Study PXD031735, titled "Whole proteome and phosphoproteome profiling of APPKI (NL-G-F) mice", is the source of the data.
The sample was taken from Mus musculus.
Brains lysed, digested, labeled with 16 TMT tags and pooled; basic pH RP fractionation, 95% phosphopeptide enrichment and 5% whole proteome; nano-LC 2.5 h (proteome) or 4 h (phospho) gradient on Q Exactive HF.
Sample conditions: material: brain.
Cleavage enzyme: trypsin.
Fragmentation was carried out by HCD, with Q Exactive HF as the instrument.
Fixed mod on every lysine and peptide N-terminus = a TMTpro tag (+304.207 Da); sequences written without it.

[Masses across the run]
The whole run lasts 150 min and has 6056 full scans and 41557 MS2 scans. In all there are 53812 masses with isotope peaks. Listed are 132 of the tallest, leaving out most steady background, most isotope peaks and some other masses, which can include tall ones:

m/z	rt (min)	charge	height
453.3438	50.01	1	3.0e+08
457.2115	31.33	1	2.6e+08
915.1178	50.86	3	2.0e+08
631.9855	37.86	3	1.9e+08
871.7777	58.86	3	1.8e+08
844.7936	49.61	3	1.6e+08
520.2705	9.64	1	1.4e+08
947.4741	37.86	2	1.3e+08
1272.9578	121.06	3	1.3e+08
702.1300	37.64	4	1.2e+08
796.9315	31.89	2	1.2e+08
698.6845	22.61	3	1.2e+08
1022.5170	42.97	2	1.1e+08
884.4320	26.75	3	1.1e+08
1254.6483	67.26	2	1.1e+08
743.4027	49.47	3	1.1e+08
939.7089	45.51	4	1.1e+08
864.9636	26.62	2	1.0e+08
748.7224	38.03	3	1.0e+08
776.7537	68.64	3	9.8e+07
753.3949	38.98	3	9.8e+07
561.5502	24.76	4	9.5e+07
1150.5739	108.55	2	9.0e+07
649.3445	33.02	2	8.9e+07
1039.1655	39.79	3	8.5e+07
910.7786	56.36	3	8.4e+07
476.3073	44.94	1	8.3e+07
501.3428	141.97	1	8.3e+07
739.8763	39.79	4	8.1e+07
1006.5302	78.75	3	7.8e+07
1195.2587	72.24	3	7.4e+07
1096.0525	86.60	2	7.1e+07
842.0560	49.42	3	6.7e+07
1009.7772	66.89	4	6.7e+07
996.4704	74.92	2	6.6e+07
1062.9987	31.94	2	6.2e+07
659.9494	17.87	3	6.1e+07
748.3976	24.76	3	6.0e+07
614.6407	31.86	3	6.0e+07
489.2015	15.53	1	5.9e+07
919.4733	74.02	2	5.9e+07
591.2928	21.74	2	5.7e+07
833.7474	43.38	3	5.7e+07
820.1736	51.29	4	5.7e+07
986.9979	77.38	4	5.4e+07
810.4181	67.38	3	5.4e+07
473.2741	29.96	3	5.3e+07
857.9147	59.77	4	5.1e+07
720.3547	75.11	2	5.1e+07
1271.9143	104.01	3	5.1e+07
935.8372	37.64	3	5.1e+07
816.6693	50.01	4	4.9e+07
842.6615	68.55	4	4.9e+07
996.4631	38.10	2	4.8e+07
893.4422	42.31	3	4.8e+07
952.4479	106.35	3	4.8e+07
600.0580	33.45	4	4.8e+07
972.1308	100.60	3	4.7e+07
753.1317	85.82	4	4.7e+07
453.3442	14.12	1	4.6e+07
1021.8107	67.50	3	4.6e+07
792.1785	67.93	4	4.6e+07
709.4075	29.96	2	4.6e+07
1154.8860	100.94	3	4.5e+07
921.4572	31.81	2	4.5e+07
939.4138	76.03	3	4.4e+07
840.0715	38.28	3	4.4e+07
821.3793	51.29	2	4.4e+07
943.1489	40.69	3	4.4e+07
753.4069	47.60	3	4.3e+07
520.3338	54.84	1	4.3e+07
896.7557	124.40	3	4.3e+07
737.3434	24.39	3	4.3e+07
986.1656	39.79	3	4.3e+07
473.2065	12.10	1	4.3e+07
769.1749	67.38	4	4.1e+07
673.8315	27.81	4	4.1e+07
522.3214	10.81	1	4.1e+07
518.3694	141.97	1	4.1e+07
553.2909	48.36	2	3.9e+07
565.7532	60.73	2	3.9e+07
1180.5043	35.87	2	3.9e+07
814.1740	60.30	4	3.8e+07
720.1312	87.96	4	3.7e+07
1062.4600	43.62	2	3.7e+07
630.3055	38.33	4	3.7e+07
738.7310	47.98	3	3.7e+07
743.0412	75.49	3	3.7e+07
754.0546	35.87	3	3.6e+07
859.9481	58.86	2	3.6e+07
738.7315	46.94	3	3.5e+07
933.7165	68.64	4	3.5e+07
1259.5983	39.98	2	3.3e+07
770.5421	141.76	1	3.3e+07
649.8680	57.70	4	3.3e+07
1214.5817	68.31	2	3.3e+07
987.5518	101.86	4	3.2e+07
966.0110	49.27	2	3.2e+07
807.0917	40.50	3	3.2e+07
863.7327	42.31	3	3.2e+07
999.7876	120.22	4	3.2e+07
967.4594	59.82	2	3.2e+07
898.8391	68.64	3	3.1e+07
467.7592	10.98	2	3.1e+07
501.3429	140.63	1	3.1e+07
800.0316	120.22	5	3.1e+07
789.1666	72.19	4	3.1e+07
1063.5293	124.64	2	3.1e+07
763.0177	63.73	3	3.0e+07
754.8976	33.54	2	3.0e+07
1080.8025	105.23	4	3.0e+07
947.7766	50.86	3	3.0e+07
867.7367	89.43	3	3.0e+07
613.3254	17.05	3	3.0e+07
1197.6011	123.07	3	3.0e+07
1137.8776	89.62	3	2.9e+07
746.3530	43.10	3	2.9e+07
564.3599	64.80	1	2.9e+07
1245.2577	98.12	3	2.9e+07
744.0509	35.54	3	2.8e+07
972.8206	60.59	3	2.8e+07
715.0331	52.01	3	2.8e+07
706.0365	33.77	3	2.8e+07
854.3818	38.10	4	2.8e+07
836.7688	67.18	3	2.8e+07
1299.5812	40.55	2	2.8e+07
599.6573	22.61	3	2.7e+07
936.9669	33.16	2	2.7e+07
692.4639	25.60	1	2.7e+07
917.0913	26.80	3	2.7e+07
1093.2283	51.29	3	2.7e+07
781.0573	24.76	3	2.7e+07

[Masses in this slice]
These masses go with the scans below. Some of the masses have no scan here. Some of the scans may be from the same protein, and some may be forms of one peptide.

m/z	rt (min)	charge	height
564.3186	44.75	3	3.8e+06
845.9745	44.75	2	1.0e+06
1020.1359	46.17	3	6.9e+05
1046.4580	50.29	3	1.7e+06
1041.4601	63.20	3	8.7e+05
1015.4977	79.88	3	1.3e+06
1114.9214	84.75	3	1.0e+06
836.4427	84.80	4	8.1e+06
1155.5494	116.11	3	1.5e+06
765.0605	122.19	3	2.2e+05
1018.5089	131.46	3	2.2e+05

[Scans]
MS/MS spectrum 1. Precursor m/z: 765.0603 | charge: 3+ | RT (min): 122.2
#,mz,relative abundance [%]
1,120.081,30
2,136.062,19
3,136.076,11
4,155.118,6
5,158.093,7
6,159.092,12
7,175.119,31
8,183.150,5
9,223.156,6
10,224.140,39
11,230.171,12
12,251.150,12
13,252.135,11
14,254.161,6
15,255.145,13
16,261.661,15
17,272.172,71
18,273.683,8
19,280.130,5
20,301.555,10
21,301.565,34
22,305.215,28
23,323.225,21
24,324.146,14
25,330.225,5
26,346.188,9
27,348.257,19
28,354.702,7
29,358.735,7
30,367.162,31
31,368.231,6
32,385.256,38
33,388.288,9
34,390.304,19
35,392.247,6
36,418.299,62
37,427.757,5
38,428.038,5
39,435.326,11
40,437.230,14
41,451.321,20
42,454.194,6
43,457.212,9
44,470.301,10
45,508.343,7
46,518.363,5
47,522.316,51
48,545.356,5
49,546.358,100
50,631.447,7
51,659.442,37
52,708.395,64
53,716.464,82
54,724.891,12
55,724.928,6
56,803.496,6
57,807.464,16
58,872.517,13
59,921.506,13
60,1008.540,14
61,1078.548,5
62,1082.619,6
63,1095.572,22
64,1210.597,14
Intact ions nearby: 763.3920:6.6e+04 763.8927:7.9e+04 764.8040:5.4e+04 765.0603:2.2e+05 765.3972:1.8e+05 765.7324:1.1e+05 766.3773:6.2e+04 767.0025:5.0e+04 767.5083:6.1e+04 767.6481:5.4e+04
ID: LQLGSS(+79.97)LDSSNVWHLPR
Match probability: 0.95
Explained peaks: y1+ = 175.119, y2+ = 272.172, y3+ = 385.256, y4+ = 522.316, y4++ = 261.661, y5+ = 708.395, y5++ = 354.702, y6+ = 807.464, y7+ = 921.506, y8+ = 1008.540, y9+ = 1095.572, y10+ = 1210.597, b1+ = 418.299, b2+ = 546.358, b3+ = 659.442, b4+ = 716.464, b5+ = 803.496, y1-NH3+ = 158.093, y2-H2O+ = 254.161, y2-NH3+ = 255.145, y3-NH3+ = 368.231, y5-NH3++ = 346.188, y9-NH3+ = 1078.548, b6-H3PO4+ = 872.517, a1+ = 390.304, a2+ = 518.363, a3+ = 631.447, HL-CO internal = 223.156, HL internal = 251.150, WH internal = 324.146, WHL internal = 437.230, immonium W = 159.092, whole tag = 305.215

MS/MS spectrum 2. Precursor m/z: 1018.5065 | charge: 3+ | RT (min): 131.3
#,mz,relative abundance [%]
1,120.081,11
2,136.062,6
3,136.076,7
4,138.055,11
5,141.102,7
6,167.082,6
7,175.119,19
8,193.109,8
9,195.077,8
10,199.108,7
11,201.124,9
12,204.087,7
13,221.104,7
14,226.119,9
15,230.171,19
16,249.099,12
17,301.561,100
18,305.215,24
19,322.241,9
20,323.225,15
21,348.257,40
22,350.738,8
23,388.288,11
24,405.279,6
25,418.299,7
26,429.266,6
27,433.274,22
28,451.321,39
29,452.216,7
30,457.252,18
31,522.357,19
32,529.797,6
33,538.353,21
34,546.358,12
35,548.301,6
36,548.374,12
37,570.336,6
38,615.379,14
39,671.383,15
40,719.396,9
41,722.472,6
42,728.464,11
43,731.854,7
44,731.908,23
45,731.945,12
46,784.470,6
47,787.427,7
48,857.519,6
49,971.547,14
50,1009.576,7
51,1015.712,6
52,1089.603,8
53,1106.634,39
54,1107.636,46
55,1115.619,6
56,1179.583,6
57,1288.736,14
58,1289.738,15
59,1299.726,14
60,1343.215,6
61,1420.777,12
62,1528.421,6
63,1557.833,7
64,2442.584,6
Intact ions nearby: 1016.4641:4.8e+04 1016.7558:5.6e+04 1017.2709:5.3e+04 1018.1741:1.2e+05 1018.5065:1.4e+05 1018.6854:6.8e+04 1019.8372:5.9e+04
ID: unidentified

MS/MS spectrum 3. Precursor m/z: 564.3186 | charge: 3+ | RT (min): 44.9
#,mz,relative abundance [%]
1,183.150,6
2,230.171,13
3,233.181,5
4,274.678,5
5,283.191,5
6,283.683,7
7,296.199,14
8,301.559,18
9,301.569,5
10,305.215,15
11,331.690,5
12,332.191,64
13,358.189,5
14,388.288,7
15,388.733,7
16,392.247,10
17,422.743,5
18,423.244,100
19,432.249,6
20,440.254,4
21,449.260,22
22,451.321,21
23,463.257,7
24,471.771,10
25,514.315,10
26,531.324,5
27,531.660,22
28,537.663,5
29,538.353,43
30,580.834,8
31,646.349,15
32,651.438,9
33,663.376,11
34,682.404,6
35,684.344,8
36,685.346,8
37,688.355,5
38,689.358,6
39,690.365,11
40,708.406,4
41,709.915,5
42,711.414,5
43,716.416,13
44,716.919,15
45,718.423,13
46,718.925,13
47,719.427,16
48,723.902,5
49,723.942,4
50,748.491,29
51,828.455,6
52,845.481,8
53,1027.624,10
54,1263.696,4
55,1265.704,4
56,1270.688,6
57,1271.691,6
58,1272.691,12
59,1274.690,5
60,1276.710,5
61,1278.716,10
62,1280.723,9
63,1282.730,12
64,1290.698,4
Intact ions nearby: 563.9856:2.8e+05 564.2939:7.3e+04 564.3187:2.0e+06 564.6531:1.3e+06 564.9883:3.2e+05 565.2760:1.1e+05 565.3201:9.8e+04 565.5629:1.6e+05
ID: SRDLS(+79.97)PISK
Match probability: 0.99
Explained peaks: y1+ = 451.321, y2+ = 538.353, y3+ = 651.438, y4+ = 748.491, b1+ = 392.247, b2++ = 274.678, b3+ = 663.376, b3++ = 332.191, b4++ = 388.733, b2-NH3+ = 531.324, b3-NH3+ = 646.349, b5-H3PO4+ = 845.481, b5-H3PO4++ = 423.244, b6-H3PO4++ = 471.771, prec-H3PO4+++ = 531.660, whole tag = 305.215

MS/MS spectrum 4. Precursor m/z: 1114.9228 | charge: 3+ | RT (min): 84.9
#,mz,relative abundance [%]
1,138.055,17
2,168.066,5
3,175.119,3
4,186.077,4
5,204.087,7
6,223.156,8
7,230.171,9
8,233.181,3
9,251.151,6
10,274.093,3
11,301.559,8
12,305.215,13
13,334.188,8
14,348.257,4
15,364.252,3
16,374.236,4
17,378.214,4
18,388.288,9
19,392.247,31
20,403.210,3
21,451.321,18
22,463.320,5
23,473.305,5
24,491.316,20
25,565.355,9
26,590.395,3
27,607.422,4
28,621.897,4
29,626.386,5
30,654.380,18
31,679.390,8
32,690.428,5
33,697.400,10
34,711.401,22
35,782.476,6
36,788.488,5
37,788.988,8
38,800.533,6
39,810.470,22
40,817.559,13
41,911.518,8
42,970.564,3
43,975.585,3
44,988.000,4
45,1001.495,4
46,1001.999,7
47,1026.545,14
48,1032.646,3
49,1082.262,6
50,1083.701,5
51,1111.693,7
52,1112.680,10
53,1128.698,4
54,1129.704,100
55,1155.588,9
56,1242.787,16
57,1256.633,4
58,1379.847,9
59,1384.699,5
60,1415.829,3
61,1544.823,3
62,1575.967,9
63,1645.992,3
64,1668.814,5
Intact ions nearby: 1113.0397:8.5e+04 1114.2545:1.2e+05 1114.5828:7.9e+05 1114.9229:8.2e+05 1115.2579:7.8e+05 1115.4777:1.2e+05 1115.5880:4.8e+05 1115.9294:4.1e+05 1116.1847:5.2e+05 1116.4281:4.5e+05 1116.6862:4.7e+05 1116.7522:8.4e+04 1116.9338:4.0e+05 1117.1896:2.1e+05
ID: SVYGVTDETQSQS(+79.97)PVHIPSQPIRK picked at isotope +1
Match probability: 0.85
Other possibilities: SVYGVTDETQS(+79.97)QSPVHIPSQPIRK picked at isotope +1, probability 0.15
The peaks do not settle the modification site.
Explained peaks under the best match: y1+ = 451.321, y2+ = 607.422, y4+ = 817.559, y6+ = 1032.646, y7+ = 1129.704, y7++ = 565.355, y8+ = 1242.787, y8++ = 621.897, y9+ = 1379.847, y9++ = 690.428, y11+ = 1575.967, y11++ = 788.488, b1+ = 392.247, b2+ = 491.316, b3+ = 654.380, b4+ = 711.401, b5+ = 810.470, b6+ = 911.518, b7+ = 1026.545, b8+ = 1155.588, b9+ = 1256.633, b10+ = 1384.699, y2-NH3+ = 590.395, y4-NH3+ = 800.533, y7-H2O+ = 1111.693, y7-NH3+ = 1112.680, b13-H3PO4+ = 1668.814, b16-H3PO4++ = 1001.495, a1+ = 364.252, a2+ = 463.320, a3+ = 626.386, a5+ = 782.476, HI-CO internal = 223.156, HI internal = 251.151, PVH internal = 334.188, PSQPIR internal = 679.390, whole tag = 305.215, y11++ isotope = 788.988, b16-H3PO4++ isotope = 1001.999

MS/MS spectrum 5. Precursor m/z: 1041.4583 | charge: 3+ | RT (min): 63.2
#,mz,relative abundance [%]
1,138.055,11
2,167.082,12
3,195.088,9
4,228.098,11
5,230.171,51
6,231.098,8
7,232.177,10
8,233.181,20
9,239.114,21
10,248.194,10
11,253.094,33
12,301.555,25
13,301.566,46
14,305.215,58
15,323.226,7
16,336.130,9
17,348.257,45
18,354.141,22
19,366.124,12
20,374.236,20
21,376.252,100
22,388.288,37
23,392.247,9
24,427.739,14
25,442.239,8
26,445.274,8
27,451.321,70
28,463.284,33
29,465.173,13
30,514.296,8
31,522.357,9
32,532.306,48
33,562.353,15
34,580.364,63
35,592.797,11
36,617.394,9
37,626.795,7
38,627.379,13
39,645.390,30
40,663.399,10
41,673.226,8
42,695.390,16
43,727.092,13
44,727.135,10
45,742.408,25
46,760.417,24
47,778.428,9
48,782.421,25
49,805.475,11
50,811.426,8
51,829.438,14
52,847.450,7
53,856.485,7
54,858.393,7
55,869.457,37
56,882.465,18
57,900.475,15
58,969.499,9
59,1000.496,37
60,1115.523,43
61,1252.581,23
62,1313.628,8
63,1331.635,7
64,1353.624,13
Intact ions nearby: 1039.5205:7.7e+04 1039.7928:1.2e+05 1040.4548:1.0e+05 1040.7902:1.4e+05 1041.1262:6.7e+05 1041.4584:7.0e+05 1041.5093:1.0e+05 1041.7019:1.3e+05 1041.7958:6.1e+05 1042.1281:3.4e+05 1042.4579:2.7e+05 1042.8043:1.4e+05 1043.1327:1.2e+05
ID: ASSIDS(+79.97)AS(+79.97)NTELQTHDMSSDEK picked at isotope +1
Match probability: 0.35
Other possibilities: ASS(+79.97)IDSAS(+79.97)NTELQTHDMSSDEK picked at isotope +1, probability 0.25; ASSIDS(+79.97)ASNT(+79.97)ELQTHDMSSDEK picked at isotope +1, probability 0.15; ASS(+79.97)IDSASNT(+79.97)ELQTHDMSSDEK picked at isotope +1, probability 0.10
The peaks do not settle the modification site.
Explained peaks under the best match: y1+ = 451.321, y2+ = 580.364, y3+ = 695.390, y4+ = 782.421, y5+ = 869.457, y6+ = 1000.496, y7+ = 1115.523, y8+ = 1252.581, y8++ = 626.795, y9+ = 1353.624, b1+ = 376.252, b2+ = 463.284, b4+ = 663.399, b5+ = 778.428, y2-H2O+ = 562.353, b2-H2O+ = 445.274, b3-H2O+ = 532.306, b4-H2O+ = 645.390, b5-H2O+ = 760.417, b6-H3PO4+ = 847.450, a1+ = 348.257, TE internal = 231.098, TH internal = 239.114, HD internal = 253.094, THD-H2O internal = 336.130, THD internal = 354.141, whole tag = 305.215

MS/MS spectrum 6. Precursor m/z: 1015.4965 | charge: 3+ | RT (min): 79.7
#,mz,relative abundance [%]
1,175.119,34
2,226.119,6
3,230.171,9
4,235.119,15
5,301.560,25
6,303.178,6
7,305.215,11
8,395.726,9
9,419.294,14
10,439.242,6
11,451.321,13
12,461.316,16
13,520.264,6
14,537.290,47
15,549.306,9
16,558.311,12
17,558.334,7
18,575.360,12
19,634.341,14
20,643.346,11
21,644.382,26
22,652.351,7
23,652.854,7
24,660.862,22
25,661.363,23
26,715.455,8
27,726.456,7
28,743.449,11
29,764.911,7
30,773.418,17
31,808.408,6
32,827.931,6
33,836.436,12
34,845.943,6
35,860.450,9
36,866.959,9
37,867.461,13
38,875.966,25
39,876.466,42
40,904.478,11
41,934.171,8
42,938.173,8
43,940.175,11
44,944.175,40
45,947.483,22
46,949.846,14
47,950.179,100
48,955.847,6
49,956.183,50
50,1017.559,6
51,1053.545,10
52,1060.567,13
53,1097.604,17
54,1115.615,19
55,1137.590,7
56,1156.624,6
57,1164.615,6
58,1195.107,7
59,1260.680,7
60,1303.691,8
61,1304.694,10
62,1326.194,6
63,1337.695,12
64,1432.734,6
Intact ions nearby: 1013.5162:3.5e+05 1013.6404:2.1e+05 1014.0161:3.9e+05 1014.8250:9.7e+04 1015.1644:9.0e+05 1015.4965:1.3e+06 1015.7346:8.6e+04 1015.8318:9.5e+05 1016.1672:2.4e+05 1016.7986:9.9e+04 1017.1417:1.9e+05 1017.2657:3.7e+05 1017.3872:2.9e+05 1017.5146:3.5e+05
ID: none found

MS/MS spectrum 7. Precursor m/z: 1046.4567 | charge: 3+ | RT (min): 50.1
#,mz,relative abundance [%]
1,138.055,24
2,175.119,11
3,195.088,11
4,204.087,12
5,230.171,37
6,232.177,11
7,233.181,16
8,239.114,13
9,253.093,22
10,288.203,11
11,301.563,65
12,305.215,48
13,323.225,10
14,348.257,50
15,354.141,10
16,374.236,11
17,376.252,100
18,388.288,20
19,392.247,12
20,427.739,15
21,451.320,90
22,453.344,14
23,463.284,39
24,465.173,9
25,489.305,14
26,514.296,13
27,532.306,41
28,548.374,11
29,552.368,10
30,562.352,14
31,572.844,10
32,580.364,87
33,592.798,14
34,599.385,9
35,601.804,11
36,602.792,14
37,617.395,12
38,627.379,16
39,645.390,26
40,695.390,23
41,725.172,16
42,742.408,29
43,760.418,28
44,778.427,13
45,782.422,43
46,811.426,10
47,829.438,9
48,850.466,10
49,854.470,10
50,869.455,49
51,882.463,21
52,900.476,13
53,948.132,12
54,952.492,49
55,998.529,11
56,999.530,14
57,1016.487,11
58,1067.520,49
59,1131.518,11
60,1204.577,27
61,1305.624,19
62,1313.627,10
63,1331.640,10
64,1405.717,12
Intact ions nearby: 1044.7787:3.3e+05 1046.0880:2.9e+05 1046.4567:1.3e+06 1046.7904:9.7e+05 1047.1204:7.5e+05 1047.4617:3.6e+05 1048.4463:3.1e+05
ID: ASSIDS(+79.97)AS(+79.97)NTELQTHDM(+15.99)SSDEK
Match probability: 0.25
Other possibilities: ASSIDS(+79.97)ASNTELQT(+79.97)HDM(+15.99)SSDEK, probability 0.20; ASS(+79.97)IDS(+79.97)ASNTELQTHDM(+15.99)SSDEK, probability 0.15; ASSIDS(+79.97)ASNT(+79.97)ELQTHDM(+15.99)SSDEK, probability 0.10
The peaks do not settle the modification site.
Explained peaks under the best match: y1+ = 451.320, y2+ = 580.364, y3+ = 695.390, y4+ = 782.422, y5+ = 869.455, y6+ = 1016.487, y7+ = 1131.518, b1+ = 376.252, b2+ = 463.284, b5+ = 778.427, y2-H2O+ = 562.352, y6-CH4SO+ = 952.492, y7-CH4SO+ = 1067.520, y8-CH4SO+ = 1204.577, y9-CH4SO+ = 1305.624, b3-H2O+ = 532.306, b4-H2O+ = 645.390, b5-H2O+ = 760.418, a1+ = 348.257, TH internal = 239.114, HD internal = 253.093, THD internal = 354.141, whole tag = 305.215

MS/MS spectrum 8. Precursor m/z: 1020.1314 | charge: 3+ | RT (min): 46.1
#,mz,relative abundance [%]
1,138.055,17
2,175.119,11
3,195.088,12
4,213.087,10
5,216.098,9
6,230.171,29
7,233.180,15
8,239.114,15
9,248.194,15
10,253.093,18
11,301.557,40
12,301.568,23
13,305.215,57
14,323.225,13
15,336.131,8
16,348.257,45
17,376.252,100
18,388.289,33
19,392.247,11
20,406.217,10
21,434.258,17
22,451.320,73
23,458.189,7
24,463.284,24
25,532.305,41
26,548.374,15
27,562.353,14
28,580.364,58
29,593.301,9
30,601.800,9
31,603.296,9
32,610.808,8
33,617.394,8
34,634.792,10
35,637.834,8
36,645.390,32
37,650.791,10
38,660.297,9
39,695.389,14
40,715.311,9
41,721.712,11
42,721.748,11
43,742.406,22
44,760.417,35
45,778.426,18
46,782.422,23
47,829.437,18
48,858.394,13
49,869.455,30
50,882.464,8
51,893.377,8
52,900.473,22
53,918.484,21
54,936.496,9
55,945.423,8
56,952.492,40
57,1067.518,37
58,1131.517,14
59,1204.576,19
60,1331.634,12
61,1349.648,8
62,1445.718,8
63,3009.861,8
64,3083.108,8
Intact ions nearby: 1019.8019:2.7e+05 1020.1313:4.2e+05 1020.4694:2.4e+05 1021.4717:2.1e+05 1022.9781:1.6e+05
ID: ASS(+79.97)IDSASNTELQTHDM(+15.99)SSDEK picked at isotope +1
Match probability: 0.98
Explained peaks: y1+ = 451.320, y2+ = 580.364, y3+ = 695.389, y4+ = 782.422, y5+ = 869.455, y7+ = 1131.517, y8++ = 634.792, b1+ = 376.252, b2+ = 463.284, b5+ = 858.394, b6+ = 945.423, y2-H2O+ = 562.353, y6-CH4SO+ = 952.492, y7-CH4SO+ = 1067.518, y8-CH4SO+ = 1204.576, b3-H3PO4+ = 532.305, b4-H3PO4+ = 645.390, b5-H3PO4+ = 760.417, b7-H3PO4+ = 918.484, b11-H3PO4+ = 1349.648, a1+ = 348.257, NT internal = 216.098, TH internal = 239.114, HD internal = 253.093, whole tag = 305.215

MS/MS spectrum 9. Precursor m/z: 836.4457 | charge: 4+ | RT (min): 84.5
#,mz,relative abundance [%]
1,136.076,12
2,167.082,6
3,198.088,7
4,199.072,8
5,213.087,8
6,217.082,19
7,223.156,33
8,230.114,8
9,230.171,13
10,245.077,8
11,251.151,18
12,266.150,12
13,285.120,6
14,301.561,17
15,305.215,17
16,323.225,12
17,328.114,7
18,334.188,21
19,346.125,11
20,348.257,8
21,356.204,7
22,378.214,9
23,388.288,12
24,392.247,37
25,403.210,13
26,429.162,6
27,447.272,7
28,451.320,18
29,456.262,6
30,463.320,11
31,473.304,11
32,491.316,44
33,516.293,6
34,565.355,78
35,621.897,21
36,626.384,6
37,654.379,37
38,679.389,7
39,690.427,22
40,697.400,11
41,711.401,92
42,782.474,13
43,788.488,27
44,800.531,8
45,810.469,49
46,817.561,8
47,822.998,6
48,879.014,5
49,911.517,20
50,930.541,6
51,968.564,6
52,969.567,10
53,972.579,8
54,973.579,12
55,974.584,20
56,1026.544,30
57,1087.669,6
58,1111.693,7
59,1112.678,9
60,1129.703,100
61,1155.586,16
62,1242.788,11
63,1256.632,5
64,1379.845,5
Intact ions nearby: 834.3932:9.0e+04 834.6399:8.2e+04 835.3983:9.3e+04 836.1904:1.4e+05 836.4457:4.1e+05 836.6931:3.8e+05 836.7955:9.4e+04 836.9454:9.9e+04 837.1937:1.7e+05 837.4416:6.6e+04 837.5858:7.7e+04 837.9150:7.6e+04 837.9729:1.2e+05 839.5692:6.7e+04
ID: SVYGVTDETQSQS(+79.97)PVHIPSQPIRK picked at isotope +1
Match probability: 0.95
Explained peaks: y1+ = 451.320, y4+ = 817.561, y7+ = 1129.703, y7++ = 565.355, y8+ = 1242.788, y8++ = 621.897, y9+ = 1379.845, y9++ = 690.427, y11++ = 788.488, b1+ = 392.247, b2+ = 491.316, b3+ = 654.379, b4+ = 711.401, b5+ = 810.469, b6+ = 911.517, b7+ = 1026.544, b8+ = 1155.586, b9+ = 1256.632, y4-NH3+ = 800.531, y7-H2O+ = 1111.693, y7-NH3+ = 1112.678, y12-H3PO4++ = 822.998, y14-H3PO4++ = 930.541, a2+ = 463.320, a3+ = 626.384, a5+ = 782.474, TD-H2O internal = 199.072, TD internal = 217.082, HI-CO internal = 223.156, TQ internal = 230.114, DE internal = 245.077, HI internal = 251.151, TDE-H2O internal = 328.114, PVH internal = 334.188, TDE internal = 346.125, PVHI internal = 447.272, PSQPIR internal = 679.389, immonium Y = 136.076, whole tag = 305.215

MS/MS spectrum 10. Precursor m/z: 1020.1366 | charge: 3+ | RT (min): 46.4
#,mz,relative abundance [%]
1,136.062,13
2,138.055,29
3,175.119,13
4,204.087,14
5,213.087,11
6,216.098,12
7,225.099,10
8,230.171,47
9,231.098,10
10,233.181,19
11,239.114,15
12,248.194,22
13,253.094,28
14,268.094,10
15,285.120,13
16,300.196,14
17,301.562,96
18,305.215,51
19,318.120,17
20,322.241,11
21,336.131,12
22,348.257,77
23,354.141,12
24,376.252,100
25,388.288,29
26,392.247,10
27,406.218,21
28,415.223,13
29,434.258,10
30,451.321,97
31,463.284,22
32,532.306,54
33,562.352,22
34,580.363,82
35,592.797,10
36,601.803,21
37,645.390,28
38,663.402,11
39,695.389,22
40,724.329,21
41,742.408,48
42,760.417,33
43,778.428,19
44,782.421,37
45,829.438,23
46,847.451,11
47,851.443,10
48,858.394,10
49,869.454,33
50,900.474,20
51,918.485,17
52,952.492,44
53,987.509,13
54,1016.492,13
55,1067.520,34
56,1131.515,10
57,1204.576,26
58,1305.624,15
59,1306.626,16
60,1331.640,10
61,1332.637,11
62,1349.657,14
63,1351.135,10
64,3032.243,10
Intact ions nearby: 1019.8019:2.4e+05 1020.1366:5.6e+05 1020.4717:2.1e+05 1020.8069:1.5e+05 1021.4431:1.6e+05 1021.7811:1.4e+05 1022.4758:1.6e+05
ID: ASSIDS(+79.97)ASNTELQTHDM(+15.99)SSDEK picked at isotope +1
Match probability: 0.65
Other possibilities: ASS(+79.97)IDSASNTELQTHDM(+15.99)SSDEK picked at isotope +1, probability 0.25
The peaks do not settle the modification site.
Explained peaks under the best match: y1+ = 451.321, y2+ = 580.363, y3+ = 695.389, y4+ = 782.421, y5+ = 869.454, y6+ = 1016.492, y7+ = 1131.515, b1+ = 376.252, b2+ = 463.284, b4+ = 663.402, b5+ = 778.428, y2-H2O+ = 562.352, y5-H2O+ = 851.443, y6-CH4SO+ = 952.492, y7-CH4SO+ = 1067.520, y8-CH4SO+ = 1204.576, y9-CH4SO+ = 1305.624, b3-H2O+ = 532.306, b4-H2O+ = 645.390, b5-H2O+ = 760.417, b6-H3PO4+ = 847.451, b7-H3PO4+ = 918.485, b11-H3PO4+ = 1349.657, a1+ = 348.257, TE-H2O internal = 213.087, NT internal = 216.098, HD-CO internal = 225.099, TE internal = 231.098, TH internal = 239.114, HD internal = 253.094, THD-H2O internal = 336.131, THD internal = 354.141, whole tag = 305.215, y9-CH4SO+ isotope = 1306.626

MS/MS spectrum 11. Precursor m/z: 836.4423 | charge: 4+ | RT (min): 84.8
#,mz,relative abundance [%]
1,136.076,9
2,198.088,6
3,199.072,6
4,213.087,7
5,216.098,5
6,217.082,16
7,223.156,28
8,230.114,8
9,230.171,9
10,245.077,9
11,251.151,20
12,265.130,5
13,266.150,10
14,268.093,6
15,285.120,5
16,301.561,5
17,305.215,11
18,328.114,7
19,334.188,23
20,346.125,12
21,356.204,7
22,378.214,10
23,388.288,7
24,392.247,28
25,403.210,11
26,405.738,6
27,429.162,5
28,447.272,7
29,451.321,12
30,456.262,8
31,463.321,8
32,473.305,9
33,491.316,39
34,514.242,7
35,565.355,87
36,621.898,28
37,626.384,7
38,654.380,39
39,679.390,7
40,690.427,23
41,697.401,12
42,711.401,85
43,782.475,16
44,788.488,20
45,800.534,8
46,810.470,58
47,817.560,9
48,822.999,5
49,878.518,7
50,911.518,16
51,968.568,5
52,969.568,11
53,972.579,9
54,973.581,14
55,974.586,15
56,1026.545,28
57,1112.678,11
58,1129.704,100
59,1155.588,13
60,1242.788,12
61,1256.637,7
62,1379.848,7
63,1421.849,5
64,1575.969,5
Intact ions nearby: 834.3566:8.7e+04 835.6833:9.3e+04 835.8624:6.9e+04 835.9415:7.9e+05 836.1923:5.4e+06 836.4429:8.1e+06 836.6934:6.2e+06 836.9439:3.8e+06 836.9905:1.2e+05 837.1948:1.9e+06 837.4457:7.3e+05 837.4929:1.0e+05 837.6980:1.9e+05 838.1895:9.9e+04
ID: SVYGVTDETQSQS(+79.97)PVHIPSQPIRK picked at isotope +1
Match probability: 0.95
Explained peaks: y1+ = 451.321, y4+ = 817.560, y7+ = 1129.704, y7++ = 565.355, y8+ = 1242.788, y8++ = 621.898, y9+ = 1379.848, y9++ = 690.427, y11+ = 1575.969, y11++ = 788.488, b1+ = 392.247, b2+ = 491.316, b3+ = 654.380, b4+ = 711.401, b5+ = 810.470, b6+ = 911.518, b7+ = 1026.545, b8+ = 1155.588, b9+ = 1256.637, y4-NH3+ = 800.534, y7-NH3+ = 1112.678, y12-H3PO4++ = 822.999, a2+ = 463.321, a3+ = 626.384, a5+ = 782.475, QS-H2O internal = 198.088, TD-H2O internal = 199.072, QS internal = 216.098, TD internal = 217.082, HI-CO internal = 223.156, TQ internal = 230.114, DE internal = 245.077, HI internal = 251.151, TDE-H2O internal = 328.114, PVH internal = 334.188, TDE internal = 346.125, PVHI internal = 447.272, PSQPIR internal = 679.390, immonium Y = 136.076, whole tag = 305.215

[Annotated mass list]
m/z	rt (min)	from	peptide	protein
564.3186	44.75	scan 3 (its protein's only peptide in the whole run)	SRDLS(+79.97)PISK	Cacng3 (rests on one peptide)
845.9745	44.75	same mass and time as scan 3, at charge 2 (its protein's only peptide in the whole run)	SRDLS(+79.97)PISK	Cacng3 (rests on one peptide)
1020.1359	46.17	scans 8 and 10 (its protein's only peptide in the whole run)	ASS(+79.97)IDSASNTELQTHDM(+15.99)SSDEK picked at isotope +1	Lrba (rests on one peptide)
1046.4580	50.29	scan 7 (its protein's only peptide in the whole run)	ASSIDS(+79.97)AS(+79.97)NTELQTHDM(+15.99)SSDEK (only a guess)	Lrba, if the peptide is right (rests on one peptide)
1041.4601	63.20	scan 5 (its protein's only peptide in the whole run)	ASSIDS(+79.97)AS(+79.97)NTELQTHDMSSDEK picked at isotope +1 (site uncertain)	Lrba (rests on one peptide)
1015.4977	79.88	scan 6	unknown	-
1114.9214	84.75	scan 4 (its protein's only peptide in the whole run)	SVYGVTDETQSQS(+79.97)PVHIPSQPIRK picked at isotope +1 (site uncertain)	Rgs6 (rests on one peptide)
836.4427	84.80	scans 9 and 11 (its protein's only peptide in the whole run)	SVYGVTDETQSQS(+79.97)PVHIPSQPIRK picked at isotope +1	Rgs6 (rests on one peptide)
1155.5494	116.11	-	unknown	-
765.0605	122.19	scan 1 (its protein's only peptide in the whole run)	LQLGSS(+79.97)LDSSNVWHLPR	Camk1d (rests on one peptide)
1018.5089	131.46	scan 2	unknown	-